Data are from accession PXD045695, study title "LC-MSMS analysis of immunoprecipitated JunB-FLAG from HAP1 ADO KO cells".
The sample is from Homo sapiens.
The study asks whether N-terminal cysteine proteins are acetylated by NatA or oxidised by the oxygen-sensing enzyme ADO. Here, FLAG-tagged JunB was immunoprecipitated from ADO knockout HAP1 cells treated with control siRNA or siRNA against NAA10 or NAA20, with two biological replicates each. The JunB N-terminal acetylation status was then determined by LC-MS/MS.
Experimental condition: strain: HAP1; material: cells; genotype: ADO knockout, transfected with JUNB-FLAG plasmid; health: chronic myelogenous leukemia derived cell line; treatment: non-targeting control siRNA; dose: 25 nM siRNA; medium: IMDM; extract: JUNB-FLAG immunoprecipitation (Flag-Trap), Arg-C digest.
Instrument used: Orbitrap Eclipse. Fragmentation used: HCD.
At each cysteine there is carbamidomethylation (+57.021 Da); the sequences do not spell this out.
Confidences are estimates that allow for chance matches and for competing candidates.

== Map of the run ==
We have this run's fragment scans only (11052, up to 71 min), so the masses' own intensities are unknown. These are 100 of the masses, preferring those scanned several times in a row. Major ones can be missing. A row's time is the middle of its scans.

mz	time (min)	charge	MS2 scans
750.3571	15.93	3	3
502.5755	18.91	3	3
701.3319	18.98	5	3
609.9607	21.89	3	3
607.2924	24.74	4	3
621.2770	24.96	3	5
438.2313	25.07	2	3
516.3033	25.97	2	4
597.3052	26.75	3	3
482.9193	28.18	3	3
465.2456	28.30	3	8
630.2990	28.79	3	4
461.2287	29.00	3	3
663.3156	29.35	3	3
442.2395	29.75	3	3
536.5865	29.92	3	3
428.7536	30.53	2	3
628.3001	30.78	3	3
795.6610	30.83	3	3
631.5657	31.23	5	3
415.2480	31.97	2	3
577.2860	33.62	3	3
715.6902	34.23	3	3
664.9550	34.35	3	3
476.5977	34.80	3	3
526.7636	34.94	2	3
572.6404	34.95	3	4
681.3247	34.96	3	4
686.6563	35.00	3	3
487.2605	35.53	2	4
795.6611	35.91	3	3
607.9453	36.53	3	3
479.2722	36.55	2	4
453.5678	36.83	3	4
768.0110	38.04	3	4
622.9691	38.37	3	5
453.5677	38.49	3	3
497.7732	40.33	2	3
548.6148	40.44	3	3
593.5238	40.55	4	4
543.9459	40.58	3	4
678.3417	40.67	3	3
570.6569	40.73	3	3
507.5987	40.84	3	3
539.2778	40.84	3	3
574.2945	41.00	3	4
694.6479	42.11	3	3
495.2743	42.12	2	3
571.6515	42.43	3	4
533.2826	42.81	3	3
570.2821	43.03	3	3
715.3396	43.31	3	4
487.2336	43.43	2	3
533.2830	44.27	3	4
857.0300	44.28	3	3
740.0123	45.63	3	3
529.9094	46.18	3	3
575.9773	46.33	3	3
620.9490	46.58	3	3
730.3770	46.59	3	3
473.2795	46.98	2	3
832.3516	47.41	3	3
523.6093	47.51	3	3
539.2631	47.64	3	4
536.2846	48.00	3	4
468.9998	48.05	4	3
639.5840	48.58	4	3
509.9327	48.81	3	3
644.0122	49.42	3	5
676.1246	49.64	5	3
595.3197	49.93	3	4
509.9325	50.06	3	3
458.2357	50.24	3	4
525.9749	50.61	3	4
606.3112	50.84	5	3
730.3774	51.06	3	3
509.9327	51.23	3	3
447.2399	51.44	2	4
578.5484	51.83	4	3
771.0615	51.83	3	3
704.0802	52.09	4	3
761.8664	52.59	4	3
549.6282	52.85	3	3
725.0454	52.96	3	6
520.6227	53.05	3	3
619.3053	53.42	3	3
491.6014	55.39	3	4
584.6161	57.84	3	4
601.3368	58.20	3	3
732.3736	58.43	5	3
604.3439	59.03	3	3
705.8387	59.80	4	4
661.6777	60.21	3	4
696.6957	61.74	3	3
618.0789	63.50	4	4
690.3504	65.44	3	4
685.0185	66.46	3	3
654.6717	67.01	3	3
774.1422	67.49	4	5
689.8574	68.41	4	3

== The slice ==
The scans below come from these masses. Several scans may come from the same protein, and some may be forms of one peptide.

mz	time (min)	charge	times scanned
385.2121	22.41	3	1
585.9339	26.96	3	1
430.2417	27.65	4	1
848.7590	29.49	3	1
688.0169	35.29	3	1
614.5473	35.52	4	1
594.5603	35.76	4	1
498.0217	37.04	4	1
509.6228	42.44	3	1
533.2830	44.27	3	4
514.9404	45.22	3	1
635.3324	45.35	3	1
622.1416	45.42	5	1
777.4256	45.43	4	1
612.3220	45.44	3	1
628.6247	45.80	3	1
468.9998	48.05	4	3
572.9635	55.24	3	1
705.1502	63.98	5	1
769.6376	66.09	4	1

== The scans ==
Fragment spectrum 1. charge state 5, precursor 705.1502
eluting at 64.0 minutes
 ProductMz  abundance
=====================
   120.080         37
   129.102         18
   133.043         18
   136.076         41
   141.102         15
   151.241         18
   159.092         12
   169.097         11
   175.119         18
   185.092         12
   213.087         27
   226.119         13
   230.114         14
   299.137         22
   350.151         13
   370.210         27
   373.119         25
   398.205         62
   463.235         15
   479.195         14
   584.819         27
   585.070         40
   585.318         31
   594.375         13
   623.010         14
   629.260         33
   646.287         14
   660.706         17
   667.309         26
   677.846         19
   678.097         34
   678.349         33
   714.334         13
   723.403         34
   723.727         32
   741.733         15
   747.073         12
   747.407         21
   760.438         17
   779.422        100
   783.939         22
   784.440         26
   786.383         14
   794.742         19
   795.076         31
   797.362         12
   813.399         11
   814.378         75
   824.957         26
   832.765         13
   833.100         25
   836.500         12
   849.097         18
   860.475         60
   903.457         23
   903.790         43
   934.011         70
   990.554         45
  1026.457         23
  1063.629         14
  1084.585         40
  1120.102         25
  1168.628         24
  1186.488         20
Candidate sequences: {"SPNVPGDFPDCPAGMLFAEEQAKNLLEKYKR": "98%"}
From: Ribonucleases P/MRP protein subunit POP1 (POP1, Q99575)
Assignments:
* 779.422 = y20^3
* 814.378 = b8
* 934.011 = y15^2
* 398.205 = b4
* 860.475 = y14^2
* 990.554 = y16^2
* 903.790 = y23^3 iso1
* 136.076 = Imm-Y
* 1084.585 = y18^2
* 120.080 = Imm-F
* 629.260 = internal PGDFPD
* 213.087 = internal PD
* 370.210 = a4
* 824.957 = y13^2
* 667.309 = b7
* 373.119 = internal PDC
* 1120.102 = y19^2
* 833.100 = y21^3 iso1
* 1168.628 = y20^2
* 1026.457 = b10
* 903.457 = y23^3
* 299.137 = b3
* 747.407 = y19^3 iso1
* 1186.488 = b11
* 133.043 = Imm-C(cam)
* 175.119 = y1
* 760.438 = y12^2
* 660.706 = y16^3
* 141.102 = internal PA-CO
* 623.010 = y15^3
* 786.383 = a8
* 1063.629 = y8
* 226.119 = internal PAG
* 832.765 = y21^3
* 594.375 = y4
* 747.073 = y19^3
* 836.500 = y6
* 185.092 = b2
* 169.097 = internal PA

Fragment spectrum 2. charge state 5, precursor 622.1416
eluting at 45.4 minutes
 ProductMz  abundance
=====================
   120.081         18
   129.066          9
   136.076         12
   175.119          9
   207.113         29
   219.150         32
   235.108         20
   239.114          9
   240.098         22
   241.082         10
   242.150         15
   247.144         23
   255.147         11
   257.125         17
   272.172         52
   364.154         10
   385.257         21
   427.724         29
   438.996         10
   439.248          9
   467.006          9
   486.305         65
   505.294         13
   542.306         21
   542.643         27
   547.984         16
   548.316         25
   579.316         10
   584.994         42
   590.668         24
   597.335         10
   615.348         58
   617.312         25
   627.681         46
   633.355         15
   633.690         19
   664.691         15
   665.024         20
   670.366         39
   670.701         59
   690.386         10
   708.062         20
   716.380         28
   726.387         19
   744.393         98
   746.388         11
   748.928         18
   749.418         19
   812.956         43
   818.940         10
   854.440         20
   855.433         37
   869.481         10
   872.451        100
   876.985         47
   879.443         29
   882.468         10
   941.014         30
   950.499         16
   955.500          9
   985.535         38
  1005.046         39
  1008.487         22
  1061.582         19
Candidate sequences: {"VFATKMAKIHLQQQQQQLLQEETLPR": "99%"}
From: LIM domain-containing protein 1 (LIMD1, Q9UGP4)
Assignments:
* 872.451 = y7
* 744.393 = y6
* 486.305 = y4
* 670.701 = b17^3 iso1
* 615.348 = y5
* 272.172 = y2
* 876.985 = b15^2
* 627.681 = b16^3
* 812.956 = b14^2
* 584.994 = b15^3
* 1005.046 = b17^2
* 670.366 = b17^3
* 985.535 = y8
* 219.150 = a2
* 941.014 = b16^2
* 427.724 = y7-H2O^2
* 542.643 = b14^3 iso1
* 247.144 = b2
* 385.257 = y3
* 542.306 = b14^3
* 708.062 = b18^3
* 854.440 = y7-H2O
* 726.387 = y6-H2O
* 1061.582 = b18^2
* 748.928 = b13^2
* 120.081 = Imm-F
* 257.125 = internal QQ
* 242.150 = internal LQ
* 255.147 = y2-NH3
* 597.335 = y5-H2O
* 175.119 = y1

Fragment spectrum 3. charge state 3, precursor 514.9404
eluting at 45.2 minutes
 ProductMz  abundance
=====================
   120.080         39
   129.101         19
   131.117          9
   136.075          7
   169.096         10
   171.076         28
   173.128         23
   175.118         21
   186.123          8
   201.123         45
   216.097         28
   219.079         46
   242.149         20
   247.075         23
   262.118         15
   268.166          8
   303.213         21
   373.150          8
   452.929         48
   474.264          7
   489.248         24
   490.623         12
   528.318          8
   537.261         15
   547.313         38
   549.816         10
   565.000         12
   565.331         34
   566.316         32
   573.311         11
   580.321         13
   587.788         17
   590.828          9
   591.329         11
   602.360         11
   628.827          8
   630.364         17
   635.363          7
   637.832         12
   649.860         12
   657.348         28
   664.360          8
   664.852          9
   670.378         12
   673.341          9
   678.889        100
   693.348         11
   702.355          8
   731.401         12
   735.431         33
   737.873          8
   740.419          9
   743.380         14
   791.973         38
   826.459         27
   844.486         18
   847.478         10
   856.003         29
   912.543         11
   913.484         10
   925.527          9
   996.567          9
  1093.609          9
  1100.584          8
Candidate sequences: {"SQFSPAVFVYKGGR": "99%"}
From: Butyrophilin subfamily 2 member A1 (BTN2A1, Q7KYR7) (or a close relative)
Assignments:
* 120.080 = Imm-F
* 547.313 = y10^2
* 216.097 = b2
* 826.459 = y7
* 175.118 = y1
* 580.321 = y5
* 591.329 = y11^2 iso1
* 996.567 = y9
* 1093.609 = y10
* 590.828 = y11^2
* 925.527 = y8
* 664.360 = y12^2
* 136.075 = Imm-Y

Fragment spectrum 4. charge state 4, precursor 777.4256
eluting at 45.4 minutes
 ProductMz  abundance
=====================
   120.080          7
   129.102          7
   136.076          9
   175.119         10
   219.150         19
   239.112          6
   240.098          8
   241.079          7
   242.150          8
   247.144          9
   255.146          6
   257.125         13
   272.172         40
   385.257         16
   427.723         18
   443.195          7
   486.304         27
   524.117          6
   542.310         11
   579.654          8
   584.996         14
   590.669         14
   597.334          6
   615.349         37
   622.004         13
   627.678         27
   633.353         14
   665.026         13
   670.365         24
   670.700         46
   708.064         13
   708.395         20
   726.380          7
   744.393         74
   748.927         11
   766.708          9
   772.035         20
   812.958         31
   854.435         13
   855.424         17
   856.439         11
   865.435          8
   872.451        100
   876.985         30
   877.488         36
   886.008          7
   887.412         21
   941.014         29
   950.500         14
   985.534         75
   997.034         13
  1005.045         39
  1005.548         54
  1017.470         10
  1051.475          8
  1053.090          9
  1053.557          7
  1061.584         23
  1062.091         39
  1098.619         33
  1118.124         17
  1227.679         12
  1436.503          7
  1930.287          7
The same neutral mass as scan 2, in a different charge state and at about the same time. Shared peaks include that scan's y1, y2, y3, y4, y5, y6, y7 and y8.
Candidate sequences: {"VFATKMAKIHLQQQQQQLLQEETLPR": "99%"}
From: LIM domain-containing protein 1 (LIMD1, Q9UGP4)
Assignments:
* 872.451 = y7
* 985.534 = y8
* 744.393 = y6
* 1005.548 = b17^2 iso1
* 670.700 = b17^3 iso1
* 272.172 = y2
* 1005.045 = b17^2
* 1062.091 = b18^2 iso1
* 615.349 = y5
* 877.488 = b15^2 iso1
* 1098.619 = y9
* 812.958 = b14^2
* 876.985 = b15^2
* 941.014 = b16^2
* 486.304 = y4
* 627.678 = b16^3
* 670.365 = b17^3
* 1061.584 = b18^2
* 708.395 = b18^3 iso1
* 219.150 = a2
* 427.723 = y7-H2O^2
* 1118.124 = b19^2
* 855.424 = y7-NH3
* 385.257 = y3
* 584.996 = b15^3
* 257.125 = internal QQ
* 854.435 = y7-H2O
* 708.064 = b18^3
* 542.310 = b14^3
* 748.927 = b13^2
* 175.119 = y1
* 247.144 = b2
* 242.150 = internal LQ
* 120.080 = Imm-F
* 726.380 = y6-H2O
* 255.146 = y2-NH3
* 597.334 = y5-H2O

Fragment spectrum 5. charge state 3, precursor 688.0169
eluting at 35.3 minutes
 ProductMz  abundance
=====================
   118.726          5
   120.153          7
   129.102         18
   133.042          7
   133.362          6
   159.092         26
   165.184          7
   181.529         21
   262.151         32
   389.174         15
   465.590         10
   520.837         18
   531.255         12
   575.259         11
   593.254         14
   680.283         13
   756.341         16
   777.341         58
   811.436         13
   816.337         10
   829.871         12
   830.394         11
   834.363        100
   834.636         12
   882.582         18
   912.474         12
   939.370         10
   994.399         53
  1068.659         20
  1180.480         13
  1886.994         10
Candidate sequences: {"KLLKQLSAWCGPSSEDSR": "90%"}
From: Ribonucleases P/MRP protein subunit POP1 (POP1, Q99575)
Assignments:
* 834.363 = y8
* 777.341 = y7
* 994.399 = y9
* 262.151 = y2
* 159.092 = Imm-W
* 1068.659 = b9
* 882.582 = b8
* 389.174 = y7^2
* 593.254 = y5
* 680.283 = y6
* 1180.480 = y10
* 133.042 = Imm-C(cam)

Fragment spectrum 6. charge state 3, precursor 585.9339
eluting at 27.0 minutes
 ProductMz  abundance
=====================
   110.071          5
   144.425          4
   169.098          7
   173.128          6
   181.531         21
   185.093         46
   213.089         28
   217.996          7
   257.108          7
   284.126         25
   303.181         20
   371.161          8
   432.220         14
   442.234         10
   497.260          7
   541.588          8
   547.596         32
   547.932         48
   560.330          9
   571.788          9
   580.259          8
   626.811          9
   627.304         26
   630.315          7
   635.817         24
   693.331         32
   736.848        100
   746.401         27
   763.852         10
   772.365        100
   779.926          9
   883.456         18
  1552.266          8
Candidate sequences: {"DPASDQMQHWKEQR": "99%"}
From: Catalase (CAT, P04040)
Assignments:
* 772.365 = y12^2
* 736.848 = y11^2
* 547.932 = y13^3 iso1
* 185.093 = a2
* 547.596 = y13^3
* 693.331 = y10^2
* 213.089 = b2
* 746.401 = y5
* 627.304 = y9-NH3^2
* 284.126 = b3
* 635.817 = y9^2
* 303.181 = y2
* 883.456 = y6
* 432.220 = y3
* 442.234 = y6^2
* 763.852 = y12-NH3^2
* 571.788 = y8^2
* 560.330 = y4
* 626.811 = y9-H2O^2
* 371.161 = b4
* 580.259 = precursor-NH3^3
* 169.098 = internal PA
* 497.260 = y7-H2O^2
* 110.071 = Imm-H

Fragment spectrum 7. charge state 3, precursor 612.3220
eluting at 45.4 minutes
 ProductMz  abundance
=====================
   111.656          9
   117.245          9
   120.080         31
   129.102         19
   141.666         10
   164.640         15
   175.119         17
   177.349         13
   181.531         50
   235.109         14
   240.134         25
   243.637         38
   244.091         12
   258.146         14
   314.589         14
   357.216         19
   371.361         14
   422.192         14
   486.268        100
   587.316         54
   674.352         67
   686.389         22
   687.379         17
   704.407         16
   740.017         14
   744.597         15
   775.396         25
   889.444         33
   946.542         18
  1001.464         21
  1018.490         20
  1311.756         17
Candidate sequences: {"EKVISFIENTSTPVDR": "99%"}
From: TBC1 domain family member 23 (TBC1D23, Q9NUY8)
Assignments:
* 486.268 = y4
* 674.352 = y6
* 587.316 = y5
* 243.637 = y4^2
* 889.444 = y8
* 120.080 = Imm-F
* 240.134 = b2-H2O
* 775.396 = y7
* 686.389 = b6-H2O
* 1001.464 = y9-NH3
* 1018.490 = y9
* 357.216 = b3
* 946.542 = b8
* 175.119 = y1
* 687.379 = b6-NH3
* 704.407 = b6
* 258.146 = b2
* 235.109 = internal SF

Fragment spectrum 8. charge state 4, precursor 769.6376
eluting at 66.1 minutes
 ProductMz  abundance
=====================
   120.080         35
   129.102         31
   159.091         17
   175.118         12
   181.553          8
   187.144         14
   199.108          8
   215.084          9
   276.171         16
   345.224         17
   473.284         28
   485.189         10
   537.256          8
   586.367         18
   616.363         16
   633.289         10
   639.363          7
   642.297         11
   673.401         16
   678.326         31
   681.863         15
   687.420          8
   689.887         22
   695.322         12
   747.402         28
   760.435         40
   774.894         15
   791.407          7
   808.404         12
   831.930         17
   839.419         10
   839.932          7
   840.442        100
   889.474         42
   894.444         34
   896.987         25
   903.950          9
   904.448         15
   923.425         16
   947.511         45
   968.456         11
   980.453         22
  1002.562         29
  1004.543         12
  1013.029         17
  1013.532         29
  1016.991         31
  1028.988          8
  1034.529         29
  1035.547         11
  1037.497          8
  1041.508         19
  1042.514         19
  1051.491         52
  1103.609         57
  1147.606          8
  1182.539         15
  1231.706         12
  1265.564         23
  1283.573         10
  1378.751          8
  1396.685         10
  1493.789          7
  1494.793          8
Candidate sequences: {"KFCTTGIDGAMTIWDFKTLESSIQGLR": "99%"}
From: Actin-related protein 2/3 complex subunit 1A (ARPC1A, Q92747)
Assignments:
* 840.442 = y14^2
* 1103.609 = y10
* 1051.491 = b10
* 947.511 = y16^2
* 889.474 = y8
* 760.435 = y7
* 120.080 = Imm-F
* 1013.532 = y17^2 iso1
* 1002.562 = y9
* 473.284 = y4
* 747.402 = y13^2
* 896.987 = y15^2
* 1265.564 = b12-H2O
* 980.453 = b9
* 689.887 = y12^2
* 586.367 = y5
* 831.930 = y14-NH3^2
* 159.091 = Imm-W
* 1013.029 = y17^2
* 345.224 = y3
* 616.363 = y11^2
* 673.401 = y6
* 923.425 = b8
* 276.171 = b2
* 1182.539 = b11
* 175.118 = y1
* 1231.706 = y11
* 808.404 = b7
* 695.322 = b6
* 642.297 = b12^2
* 633.289 = b12-H2O^2
* 1396.685 = b13
* 1283.573 = b12
* 1494.793 = y13 iso1
* 1037.497 = b18^2
* 1028.988 = b18-NH3^2
* 537.256 = b4
* 1378.751 = y12
* 1493.789 = y13
Further peaks fit a co-eluting peptide: KIMTGSFEFPEEEWSQISEMAKDVVR/4 at m/z 769.12, with y6 687.420, b8 894.444, y9 1034.529, b9 1041.508

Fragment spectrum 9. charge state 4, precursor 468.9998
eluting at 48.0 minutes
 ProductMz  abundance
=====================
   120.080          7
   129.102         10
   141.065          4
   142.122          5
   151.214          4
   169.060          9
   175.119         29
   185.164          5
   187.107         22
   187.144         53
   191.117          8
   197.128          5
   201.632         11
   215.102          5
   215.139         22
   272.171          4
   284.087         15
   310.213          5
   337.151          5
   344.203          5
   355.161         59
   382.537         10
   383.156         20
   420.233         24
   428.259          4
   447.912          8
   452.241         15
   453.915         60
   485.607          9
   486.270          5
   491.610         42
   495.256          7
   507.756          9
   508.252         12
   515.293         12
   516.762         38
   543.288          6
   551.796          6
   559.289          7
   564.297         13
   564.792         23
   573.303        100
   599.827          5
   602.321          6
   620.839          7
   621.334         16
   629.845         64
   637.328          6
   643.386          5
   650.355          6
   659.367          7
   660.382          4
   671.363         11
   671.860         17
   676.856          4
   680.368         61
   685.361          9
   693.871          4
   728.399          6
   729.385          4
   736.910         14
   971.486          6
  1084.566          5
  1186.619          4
Candidate sequences: {"EGDVLTLLESEREARR": "99%"}
From: Small ribosomal subunit protein eS28 (RPS28, P62857)
Assignments:
* 573.303 = y9^2
* 629.845 = y10^2
* 680.368 = y11^2
* 453.915 = y11^3
* 187.144 = internal LT-CO
* 491.610 = y12^3
* 516.762 = y8^2
* 175.119 = y1
* 420.233 = y10^3
* 564.792 = y9-NH3^2
* 215.139 = internal LT
* 187.107 = internal DV-CO
* 383.156 = b4-H2O
* 671.860 = y11-NH3^2
* 621.334 = y10-NH3^2
* 284.087 = b3-H2O
* 452.241 = y7^2
* 736.910 = y12^2
* 564.297 = y9-H2O^2
* 508.252 = y8-NH3^2
* 671.363 = y11-H2O^2
* 201.632 = y3^2
* 382.537 = y9^3
* 169.060 = b2-H2O
* 507.756 = y8-H2O^2
* 620.839 = y10-H2O^2
* 728.399 = y12-NH3^2
* 197.128 = internal LT-H2O
* 344.203 = y5^2
* 215.102 = internal DV

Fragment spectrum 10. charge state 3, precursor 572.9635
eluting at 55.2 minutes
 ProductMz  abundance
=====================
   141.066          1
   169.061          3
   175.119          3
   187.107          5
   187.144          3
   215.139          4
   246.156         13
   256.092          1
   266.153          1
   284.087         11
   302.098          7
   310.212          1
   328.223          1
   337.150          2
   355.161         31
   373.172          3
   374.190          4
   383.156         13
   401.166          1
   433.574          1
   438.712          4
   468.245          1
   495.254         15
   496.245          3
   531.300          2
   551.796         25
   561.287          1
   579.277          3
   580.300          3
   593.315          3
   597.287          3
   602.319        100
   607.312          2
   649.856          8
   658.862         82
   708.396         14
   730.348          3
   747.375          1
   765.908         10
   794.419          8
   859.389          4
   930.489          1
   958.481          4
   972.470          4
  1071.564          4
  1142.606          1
Against scan 9, the neutral mass is about 156.10 Da lighter. Recurring here: scan 9's y1. Moved by the same mass, divided by the ion's charge: that scan's y5^2 to 266.153 (y4^2 here), y7^2 to 374.190 (y6^2 here), y8^2 to 438.712 (y7^2 here), y9^2 to 495.254 (y8^2 here), y10^2 to 551.796 (y9^2 here).
Candidate sequences: {"EGDVLTLLESEREAR": "99%"}
From: Small ribosomal subunit protein eS28 (RPS28, P62857)
Assignments:
* 602.319 = y10^2
* 658.862 = y11^2
* 551.796 = y9^2
* 495.254 = y8^2
* 708.396 = y12^2
* 246.156 = y2
* 383.156 = b4-H2O
* 284.087 = b3-H2O
* 765.908 = y13^2
* 794.419 = y14^2
* 649.856 = y11-H2O^2
* 302.098 = b3
* 438.712 = y7^2
* 374.190 = y6^2
* 859.389 = y7-NH3
* 215.139 = internal LT
* 972.470 = y8-NH3
* 175.119 = y1
* 373.172 = a4
* 187.144 = internal LT-CO
* 597.287 = b6-H2O
* 730.348 = y6-NH3
* 593.315 = y10-H2O^2
* 169.061 = b2-H2O
* 496.245 = b5-H2O
* 531.300 = y4
* 401.166 = b4
* 328.223 = internal LTL
* 266.153 = y4^2
* 310.212 = internal LTL-H2O
* 747.375 = y6

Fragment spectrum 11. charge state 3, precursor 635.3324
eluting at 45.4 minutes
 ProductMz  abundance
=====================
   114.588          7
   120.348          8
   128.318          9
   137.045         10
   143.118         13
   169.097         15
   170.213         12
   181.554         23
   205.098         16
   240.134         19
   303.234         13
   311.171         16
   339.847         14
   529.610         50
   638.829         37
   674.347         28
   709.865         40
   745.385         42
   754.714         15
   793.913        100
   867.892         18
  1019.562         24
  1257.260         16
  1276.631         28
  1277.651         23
Candidate sequences: {"FGLPAAAPCPKGSFGTAVR": "90%"}
From: Cadherin EGF LAG seven-pass G-type receptor 2 (CELSR2, Q9HCU4)
Assignments:
* 793.913 = y16^2
* 529.610 = y16^3
* 745.385 = y15^2
* 709.865 = y14^2
* 638.829 = y12^2
* 674.347 = y13^2
* 1019.562 = y10
* 240.134 = internal PAA
* 205.098 = b2
* 311.171 = internal PAAA
* 169.097 = internal PA

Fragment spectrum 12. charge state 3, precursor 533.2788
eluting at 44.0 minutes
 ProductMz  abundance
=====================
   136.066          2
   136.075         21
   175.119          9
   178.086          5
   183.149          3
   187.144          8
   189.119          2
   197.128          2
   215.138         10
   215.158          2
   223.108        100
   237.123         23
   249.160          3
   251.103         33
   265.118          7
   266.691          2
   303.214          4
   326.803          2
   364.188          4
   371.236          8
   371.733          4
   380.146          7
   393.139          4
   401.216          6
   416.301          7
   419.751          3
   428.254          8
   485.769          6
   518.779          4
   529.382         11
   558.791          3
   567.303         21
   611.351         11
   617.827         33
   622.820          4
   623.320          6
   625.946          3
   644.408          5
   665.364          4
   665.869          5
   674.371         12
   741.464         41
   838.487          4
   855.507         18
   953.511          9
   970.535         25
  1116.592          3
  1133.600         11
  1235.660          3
Candidate sequences: {"SYLTYDNPDILKR": "99%"}
From: Pikachurin (EGFLAM, Q63HQ2)
Assignments:
* 223.108 = a2
* 741.464 = y6
* 617.827 = y10^2
* 251.103 = b2
* 970.535 = y8
* 237.123 = internal TY-CO
* 136.075 = Imm-Y
* 567.303 = y9^2
* 855.507 = y7
* 674.371 = y11^2
* 1133.600 = y9
* 529.382 = y4
* 215.138 = internal LT
* 953.511 = y8-NH3
* 175.119 = y1
* 371.236 = y6^2
* 187.144 = internal LT-CO
* 428.254 = y7^2
* 265.118 = internal TY
* 416.301 = y3
* 380.146 = internal TYD
* 485.769 = y8^2
* 665.869 = y11-H2O^2 iso1
* 644.408 = y5
* 364.188 = b3
* 393.139 = internal YDN
* 303.214 = y2
* 838.487 = y7-NH3
* 665.364 = y11-H2O^2
* 419.751 = y7-NH3^2
* 558.791 = y9-NH3^2
* 197.128 = internal LT-H2O

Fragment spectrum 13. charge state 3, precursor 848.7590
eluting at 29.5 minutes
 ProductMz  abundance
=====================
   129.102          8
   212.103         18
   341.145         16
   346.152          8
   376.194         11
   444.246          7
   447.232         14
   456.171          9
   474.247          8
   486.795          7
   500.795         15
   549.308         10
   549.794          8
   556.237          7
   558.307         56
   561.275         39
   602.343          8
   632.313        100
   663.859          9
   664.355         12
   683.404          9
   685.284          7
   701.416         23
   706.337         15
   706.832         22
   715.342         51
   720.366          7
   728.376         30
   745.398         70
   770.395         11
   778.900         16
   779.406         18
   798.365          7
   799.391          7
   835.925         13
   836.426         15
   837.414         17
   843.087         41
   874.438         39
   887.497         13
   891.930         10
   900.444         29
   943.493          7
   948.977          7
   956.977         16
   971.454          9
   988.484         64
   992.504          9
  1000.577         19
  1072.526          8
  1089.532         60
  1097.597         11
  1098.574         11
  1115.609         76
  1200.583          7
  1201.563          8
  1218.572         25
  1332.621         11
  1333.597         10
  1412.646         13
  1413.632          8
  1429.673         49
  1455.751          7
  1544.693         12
Candidate sequences: {"CGKKKVWLDPNETNEIANANSR": "99%"}
From: Large ribosomal subunit protein eL19 (RPL19, P84098)
Assignments:
* 632.313 = y6
* 1115.609 = b9
* 745.398 = y7
* 988.484 = y9
* 1089.532 = y10
* 558.307 = b9^2
* 715.342 = y13^2
* 1429.673 = y13
* 843.087 = precursor-NH3^3
* 561.275 = y5
* 874.438 = y8
* 728.376 = b12^2
* 900.444 = b15^2
* 1218.572 = y11
* 701.416 = b6
* 706.832 = y13-NH3^2
* 1000.577 = b8
* 779.406 = b13^2 iso1
* 212.103 = internal PN
* 778.900 = b13^2
* 956.977 = b16^2
* 341.145 = internal PNE
* 836.426 = b14^2 iso1
* 500.795 = b8^2
* 706.337 = y13-H2O^2
* 447.232 = y4
* 835.925 = b14^2
* 1412.646 = y13-NH3
* 887.497 = b7
* 664.355 = b11^2 iso1
* 1544.693 = y14
* 376.194 = y3
* 770.395 = b13-NH3^2
* 1332.621 = y12
* 1098.574 = b9-NH3
* 1097.597 = b9-H2O
* 549.308 = b9-H2O^2
* 891.930 = b15-NH3^2
* 663.859 = b11^2
* 456.171 = internal DPNE
* 971.454 = y9-NH3
* 992.504 = b17^2
* 683.404 = b6-H2O
* 602.343 = b5
* 549.794 = b9-NH3^2
* 474.247 = b4
* 346.152 = b3
* 1201.563 = y11-NH3
* 685.284 = internal PNETNE
* 1455.751 = b12
* 444.246 = b7^2
* 556.237 = internal PNETN

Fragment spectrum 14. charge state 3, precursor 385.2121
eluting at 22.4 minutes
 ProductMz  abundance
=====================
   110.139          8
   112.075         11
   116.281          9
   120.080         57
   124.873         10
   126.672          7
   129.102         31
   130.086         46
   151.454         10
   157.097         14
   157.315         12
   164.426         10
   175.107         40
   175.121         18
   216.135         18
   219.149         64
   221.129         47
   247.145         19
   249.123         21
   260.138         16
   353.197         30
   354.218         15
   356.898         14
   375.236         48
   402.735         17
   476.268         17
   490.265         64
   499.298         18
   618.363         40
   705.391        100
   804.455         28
Candidate sequences: {"TTFVSKDISR": "99%"}
From: Butyrophilin subfamily 2 member A1 (BTN2A1, Q7KYR7)
Assignments:
* 705.391 = y6
* 490.265 = y4
* 219.149 = internal FV-CO
* 120.080 = Imm-F
* 375.236 = y3
* 221.129 = internal TF-CO
* 175.107 = a2
* 618.363 = y5
* 353.197 = y6^2
* 804.455 = y7
* 249.123 = internal TF
* 247.145 = internal FV
* 216.135 = internal SK
* 175.121 = y1
* 476.268 = y8^2
* 402.735 = y7^2

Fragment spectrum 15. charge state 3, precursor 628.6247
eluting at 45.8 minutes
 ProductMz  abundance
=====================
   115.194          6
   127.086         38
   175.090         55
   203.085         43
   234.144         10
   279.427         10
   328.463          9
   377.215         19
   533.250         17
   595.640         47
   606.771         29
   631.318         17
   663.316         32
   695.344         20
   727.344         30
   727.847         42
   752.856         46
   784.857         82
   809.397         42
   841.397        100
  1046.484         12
Candidate sequences: {"AMLDQLM(ox)GTSRDGDTTR": "90%"}
From: Putative RNA-binding protein Luc7-like 2 (LUC7L2, Q9Y383)
Assignments:
* 841.397 = y15^2
* 784.857 = y14^2
* 175.090 = a2
* 752.856 = y14-CH4SO^2
* 203.085 = b2
* 809.397 = y15-CH4SO^2
* 727.847 = y13^2 iso1
* 663.316 = y12^2
* 727.344 = y13^2
* 606.771 = y11^2
* 695.344 = y13-CH4SO^2
* 377.215 = y3
* 533.250 = y10^2
* 1046.484 = b10-H2O

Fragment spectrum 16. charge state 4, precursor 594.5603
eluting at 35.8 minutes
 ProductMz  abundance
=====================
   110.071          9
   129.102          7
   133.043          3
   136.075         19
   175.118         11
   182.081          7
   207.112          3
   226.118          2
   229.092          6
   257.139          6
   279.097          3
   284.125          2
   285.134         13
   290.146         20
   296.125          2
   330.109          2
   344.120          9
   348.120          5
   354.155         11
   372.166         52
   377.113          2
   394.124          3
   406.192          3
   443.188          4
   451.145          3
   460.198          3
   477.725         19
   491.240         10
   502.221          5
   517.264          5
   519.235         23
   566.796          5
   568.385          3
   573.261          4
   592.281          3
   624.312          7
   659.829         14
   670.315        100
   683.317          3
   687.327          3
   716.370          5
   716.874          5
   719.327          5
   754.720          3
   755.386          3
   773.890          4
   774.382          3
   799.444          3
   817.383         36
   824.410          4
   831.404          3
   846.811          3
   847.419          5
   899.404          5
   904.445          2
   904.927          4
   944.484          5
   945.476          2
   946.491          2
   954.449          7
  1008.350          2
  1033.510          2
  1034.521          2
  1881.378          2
Candidate sequences: {"INKLVCTDIADVSVKQCQQR": "90%"}
From: mRNA cap guanine-N(7) methyltransferase (RNMT, O43148)
Assignments:
* 659.829 = y11^2
* 175.118 = y1
* 624.312 = y10^2
* 719.327 = y5
* 944.484 = b8
* 566.796 = y9^2
* 716.874 = y12^2 iso1
* 517.264 = y8^2
* 716.370 = y12^2
* 847.419 = y6
* 824.410 = y14^2
* 773.890 = y13^2
* 133.043 = Imm-C(cam)
* 754.720 = y19^3
* 568.385 = b5
* 1034.521 = y8 iso1
* 1033.510 = y8
* 946.491 = y7
Further peaks fit a co-eluting peptide: SFHFPAPDDR/2 at m/z 594.78, with y2 290.146, b3 372.166, b4 519.235, y5 573.261, y6 670.315, b6 687.327, y7 817.383, b8 899.404, y8 954.449

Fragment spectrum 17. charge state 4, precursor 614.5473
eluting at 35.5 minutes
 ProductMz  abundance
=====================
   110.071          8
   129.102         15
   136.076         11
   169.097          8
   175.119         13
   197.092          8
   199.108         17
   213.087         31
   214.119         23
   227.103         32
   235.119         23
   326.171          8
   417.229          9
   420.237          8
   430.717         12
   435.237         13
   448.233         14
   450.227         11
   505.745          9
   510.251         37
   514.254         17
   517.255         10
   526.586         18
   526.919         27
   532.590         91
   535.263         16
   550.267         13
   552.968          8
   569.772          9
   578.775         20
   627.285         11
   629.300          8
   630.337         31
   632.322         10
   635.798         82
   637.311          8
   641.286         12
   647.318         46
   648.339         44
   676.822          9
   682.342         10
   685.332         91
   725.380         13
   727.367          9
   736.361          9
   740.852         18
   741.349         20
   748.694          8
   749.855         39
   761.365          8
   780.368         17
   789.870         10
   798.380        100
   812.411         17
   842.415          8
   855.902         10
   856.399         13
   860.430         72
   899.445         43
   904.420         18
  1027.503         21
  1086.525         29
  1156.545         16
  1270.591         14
Candidate sequences: {"VNPHSLPDPEVNEQSSSKGMFR": "99%"}
From: Ribonucleases P/MRP protein subunit POP1 (POP1, Q99575)
Assignments:
* 798.380 = y14^2
* 532.590 = y14^3
* 685.332 = y12^2
* 635.798 = y11^2
* 860.430 = b8
* 647.318 = internal PHSLPD
* 899.445 = y8
* 749.855 = y13^2
* 510.251 = y4
* 227.103 = internal PE
* 213.087 = internal PD
* 630.337 = b6-H2O
* 1086.525 = b10
* 214.119 = b2
* 235.119 = internal PH
* 1027.503 = y9
* 578.775 = y10^2
* 741.349 = y13-NH3^2
* 904.420 = y16^2
* 740.852 = y13-H2O^2
* 199.108 = internal PE-CO
* 812.411 = y7
* 514.254 = y9^2
* 1156.545 = y10
* 535.263 = b5
* 1270.591 = y11
* 448.233 = b4
* 725.380 = y6
* 435.237 = internal PHSL
* 175.119 = y1
* 856.399 = y15^2 iso1
* 430.717 = b8^2
* 627.285 = y11-NH3^2
* 450.227 = y8^2
* 855.902 = y15^2
* 789.870 = y14-NH3^2
* 517.255 = b5-H2O
* 505.745 = y9-NH3^2
* 676.822 = y12-NH3^2
* 569.772 = y10-H2O^2
* 326.171 = internal LPD
* 420.237 = a4
* 842.415 = b8-H2O
* 110.071 = Imm-H
* 197.092 = b2-NH3

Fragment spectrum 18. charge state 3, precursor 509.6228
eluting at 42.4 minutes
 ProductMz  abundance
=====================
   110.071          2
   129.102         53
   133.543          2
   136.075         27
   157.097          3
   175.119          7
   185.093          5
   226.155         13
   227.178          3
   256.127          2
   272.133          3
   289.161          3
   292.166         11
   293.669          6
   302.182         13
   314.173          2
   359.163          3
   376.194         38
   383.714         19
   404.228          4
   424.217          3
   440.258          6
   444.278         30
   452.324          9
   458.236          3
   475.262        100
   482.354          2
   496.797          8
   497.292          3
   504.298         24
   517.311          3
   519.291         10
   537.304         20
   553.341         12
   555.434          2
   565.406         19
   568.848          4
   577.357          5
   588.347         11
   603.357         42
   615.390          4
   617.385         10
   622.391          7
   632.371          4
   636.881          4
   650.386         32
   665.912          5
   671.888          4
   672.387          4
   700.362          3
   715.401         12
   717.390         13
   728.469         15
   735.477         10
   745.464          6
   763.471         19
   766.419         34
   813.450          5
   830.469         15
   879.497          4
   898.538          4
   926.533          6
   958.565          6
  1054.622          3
Candidate sequences: {"PSAAELKLEALTQR": "90%"}
From: LIM domain-containing protein 1 (LIMD1, Q9UGP4)
Assignments:
* 830.469 = y7
* 717.390 = y6
* 715.401 = y13^2
* 588.347 = y5
* 175.119 = y1
* 958.565 = y8
* 813.450 = y7-NH3
* 185.093 = b2
* 672.387 = y12^2 iso1
* 404.228 = y3
* 671.888 = y12^2
* 700.362 = y6-NH3
* 1054.622 = y9-NH3
* 517.311 = y4
* 157.097 = a2
* 256.127 = b3

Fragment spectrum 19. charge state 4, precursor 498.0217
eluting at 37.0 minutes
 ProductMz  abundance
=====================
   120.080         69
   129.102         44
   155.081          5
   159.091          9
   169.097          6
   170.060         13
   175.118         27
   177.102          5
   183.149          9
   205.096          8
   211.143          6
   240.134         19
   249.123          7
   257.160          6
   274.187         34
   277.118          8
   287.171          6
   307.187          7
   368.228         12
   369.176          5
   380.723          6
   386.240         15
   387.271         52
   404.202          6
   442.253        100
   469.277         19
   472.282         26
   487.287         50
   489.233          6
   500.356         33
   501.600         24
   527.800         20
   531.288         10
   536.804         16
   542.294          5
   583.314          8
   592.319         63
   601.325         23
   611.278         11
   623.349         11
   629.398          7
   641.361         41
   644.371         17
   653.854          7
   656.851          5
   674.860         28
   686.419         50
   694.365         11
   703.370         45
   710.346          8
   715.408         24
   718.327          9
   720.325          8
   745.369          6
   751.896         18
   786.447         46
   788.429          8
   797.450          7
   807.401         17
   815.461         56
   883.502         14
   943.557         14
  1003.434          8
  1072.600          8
Candidate sequences: {"GTKVTPGFEEKEGELLVR": "99%"}
From: Malonate--CoA ligase ACSF3, mitochondrial (ACSF3, Q4G176)
Assignments:
* 120.080 = Imm-F
* 592.319 = y10-H2O^2
* 815.461 = y7
* 387.271 = y3
* 487.287 = b5
* 686.419 = y6
* 703.370 = y12^2
* 641.361 = b7
* 274.187 = y2
* 500.356 = y4
* 674.860 = y11^2
* 175.118 = y1
* 472.282 = y8^2
* 501.600 = y13^3
* 601.325 = y10^2
* 527.800 = y9-H2O^2
* 469.277 = b5-H2O
* 751.896 = y13^2
* 536.804 = y9^2
* 386.240 = b4
* 943.557 = y8
* 368.228 = b4-H2O
* 623.349 = b7-H2O
* 694.365 = y12-H2O^2
* 277.118 = internal FE
* 205.096 = internal GF
* 788.429 = b8
* 1072.600 = y9
* 249.123 = internal FE-CO
* 629.398 = y5
* 797.450 = y7-H2O
* 745.369 = b14^2
* 257.160 = y2-NH3
* 287.171 = b3
* 177.102 = internal GF-CO
* 155.081 = internal PG
Further peaks fit a co-eluting peptide: LPAALEQVR/2 at m/z 498.80, with b2 211.143, y4 531.288, y5 644.371, y6 715.408, y7 786.447, y8 883.502

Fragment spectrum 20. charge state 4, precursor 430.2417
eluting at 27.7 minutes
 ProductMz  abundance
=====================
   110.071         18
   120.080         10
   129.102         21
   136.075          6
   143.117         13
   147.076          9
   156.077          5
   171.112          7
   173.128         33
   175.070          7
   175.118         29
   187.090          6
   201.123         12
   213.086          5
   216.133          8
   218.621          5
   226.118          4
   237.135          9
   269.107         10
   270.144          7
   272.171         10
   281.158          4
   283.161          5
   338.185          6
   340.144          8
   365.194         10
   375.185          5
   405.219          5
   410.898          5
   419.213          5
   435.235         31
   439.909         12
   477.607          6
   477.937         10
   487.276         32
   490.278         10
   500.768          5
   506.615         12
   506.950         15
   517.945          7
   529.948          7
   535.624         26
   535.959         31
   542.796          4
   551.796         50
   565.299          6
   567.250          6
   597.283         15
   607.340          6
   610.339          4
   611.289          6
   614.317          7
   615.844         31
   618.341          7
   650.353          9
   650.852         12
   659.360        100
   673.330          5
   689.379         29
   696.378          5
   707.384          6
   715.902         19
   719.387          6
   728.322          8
Candidate sequences: {"ISSLSKEGLIERTER": "99%"}
From: Large ribosomal subunit protein mL45 (MRPL45, Q9BRJ2)
Assignments:
* 659.360 = y11^2
* 551.796 = y9^2
* 173.128 = a2
* 487.276 = y8^2
* 535.959 = y14^3 iso1
* 615.844 = y10^2
* 175.118 = y1
* 535.624 = y14^3
* 715.902 = y12^2
* 506.950 = y13^3 iso1
* 143.117 = internal GL-CO
* 650.852 = y11-NH3^2
* 201.123 = b2
* 506.615 = y13^3
* 439.909 = y11^3
* 147.076 = internal SS-CO
* 650.353 = y11-H2O^2
* 216.133 = internal SK
* 171.112 = internal GL
* 175.070 = internal SS
* 270.144 = b3-H2O
* 707.384 = y12-NH3^2
* 477.607 = y12^3
* 673.330 = y5-NH3
* 410.898 = y10^3
* 375.185 = internal SSLS
* 542.796 = y9-H2O^2
* 281.158 = y4^2

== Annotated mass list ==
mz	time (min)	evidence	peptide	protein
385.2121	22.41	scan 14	TTFVSKDISR	BTN2A1
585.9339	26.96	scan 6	DPASDQMQHWKEQR	CAT
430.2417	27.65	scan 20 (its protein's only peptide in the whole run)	ISSLSKEGLIERTER	MRPL45 (rests on one peptide)
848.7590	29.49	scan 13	CGKKKVWLDPNETNEIANANSR	RPL19
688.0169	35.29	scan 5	KLLKQLSAWCGPSSEDSR	POP1
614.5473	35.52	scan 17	VNPHSLPDPEVNEQSSSKGMFR	POP1
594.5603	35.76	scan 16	INKLVCTDIADVSVKQCQQR	RNMT
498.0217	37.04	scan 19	GTKVTPGFEEKEGELLVR	ACSF3
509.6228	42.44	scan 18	PSAAELKLEALTQR	LIMD1
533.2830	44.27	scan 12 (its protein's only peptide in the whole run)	SYLTYDNPDILKR	EGFLAM (rests on one peptide)
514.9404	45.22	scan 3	SQFSPAVFVYKGGR	BTN2A1 (or a close relative)
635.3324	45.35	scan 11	FGLPAAAPCPKGSFGTAVR	CELSR2
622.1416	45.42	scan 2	VFATKMAKIHLQQQQQQLLQEETLPR	LIMD1
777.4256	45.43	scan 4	VFATKMAKIHLQQQQQQLLQEETLPR	LIMD1
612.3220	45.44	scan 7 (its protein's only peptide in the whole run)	EKVISFIENTSTPVDR	TBC1D23 (rests on one peptide)
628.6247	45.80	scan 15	AMLDQLM(ox)GTSRDGDTTR	LUC7L2
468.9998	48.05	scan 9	EGDVLTLLESEREARR	RPS28
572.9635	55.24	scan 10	EGDVLTLLESEREAR	RPS28
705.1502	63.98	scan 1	SPNVPGDFPDCPAGMLFAEEQAKNLLEKYKR	POP1
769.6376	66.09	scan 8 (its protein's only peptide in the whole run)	KFCTTGIDGAMTIWDFKTLESSIQGLR	ARPC1A (rests on one peptide)

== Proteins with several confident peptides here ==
- Scans 1, 5 and 17: 3 peptides of Ribonucleases P/MRP protein subunit POP1 (POP1, Q99575). These scans cover residues 61-82, 656-686 and 810-827 of its 1024 residues.
- Scans 2, 4 and 18: 2 peptides of LIM domain-containing protein 1 (LIMD1, Q9UGP4). These scans cover residues 47-72 and 442-455 of its 676 residues.
- Scans 3 and 14: 2 peptides of Butyrophilin subfamily 2 member A1 (BTN2A1, Q7KYR7). These scans cover residues 69-82 and 96-105 of its 527 residues. 1 of the peptides could also come from a close relative.
- Scans 9 and 10: 2 peptides of Small ribosomal subunit protein eS28 (RPS28, P62857). These scans cover residues 52-67 of its 69 residues.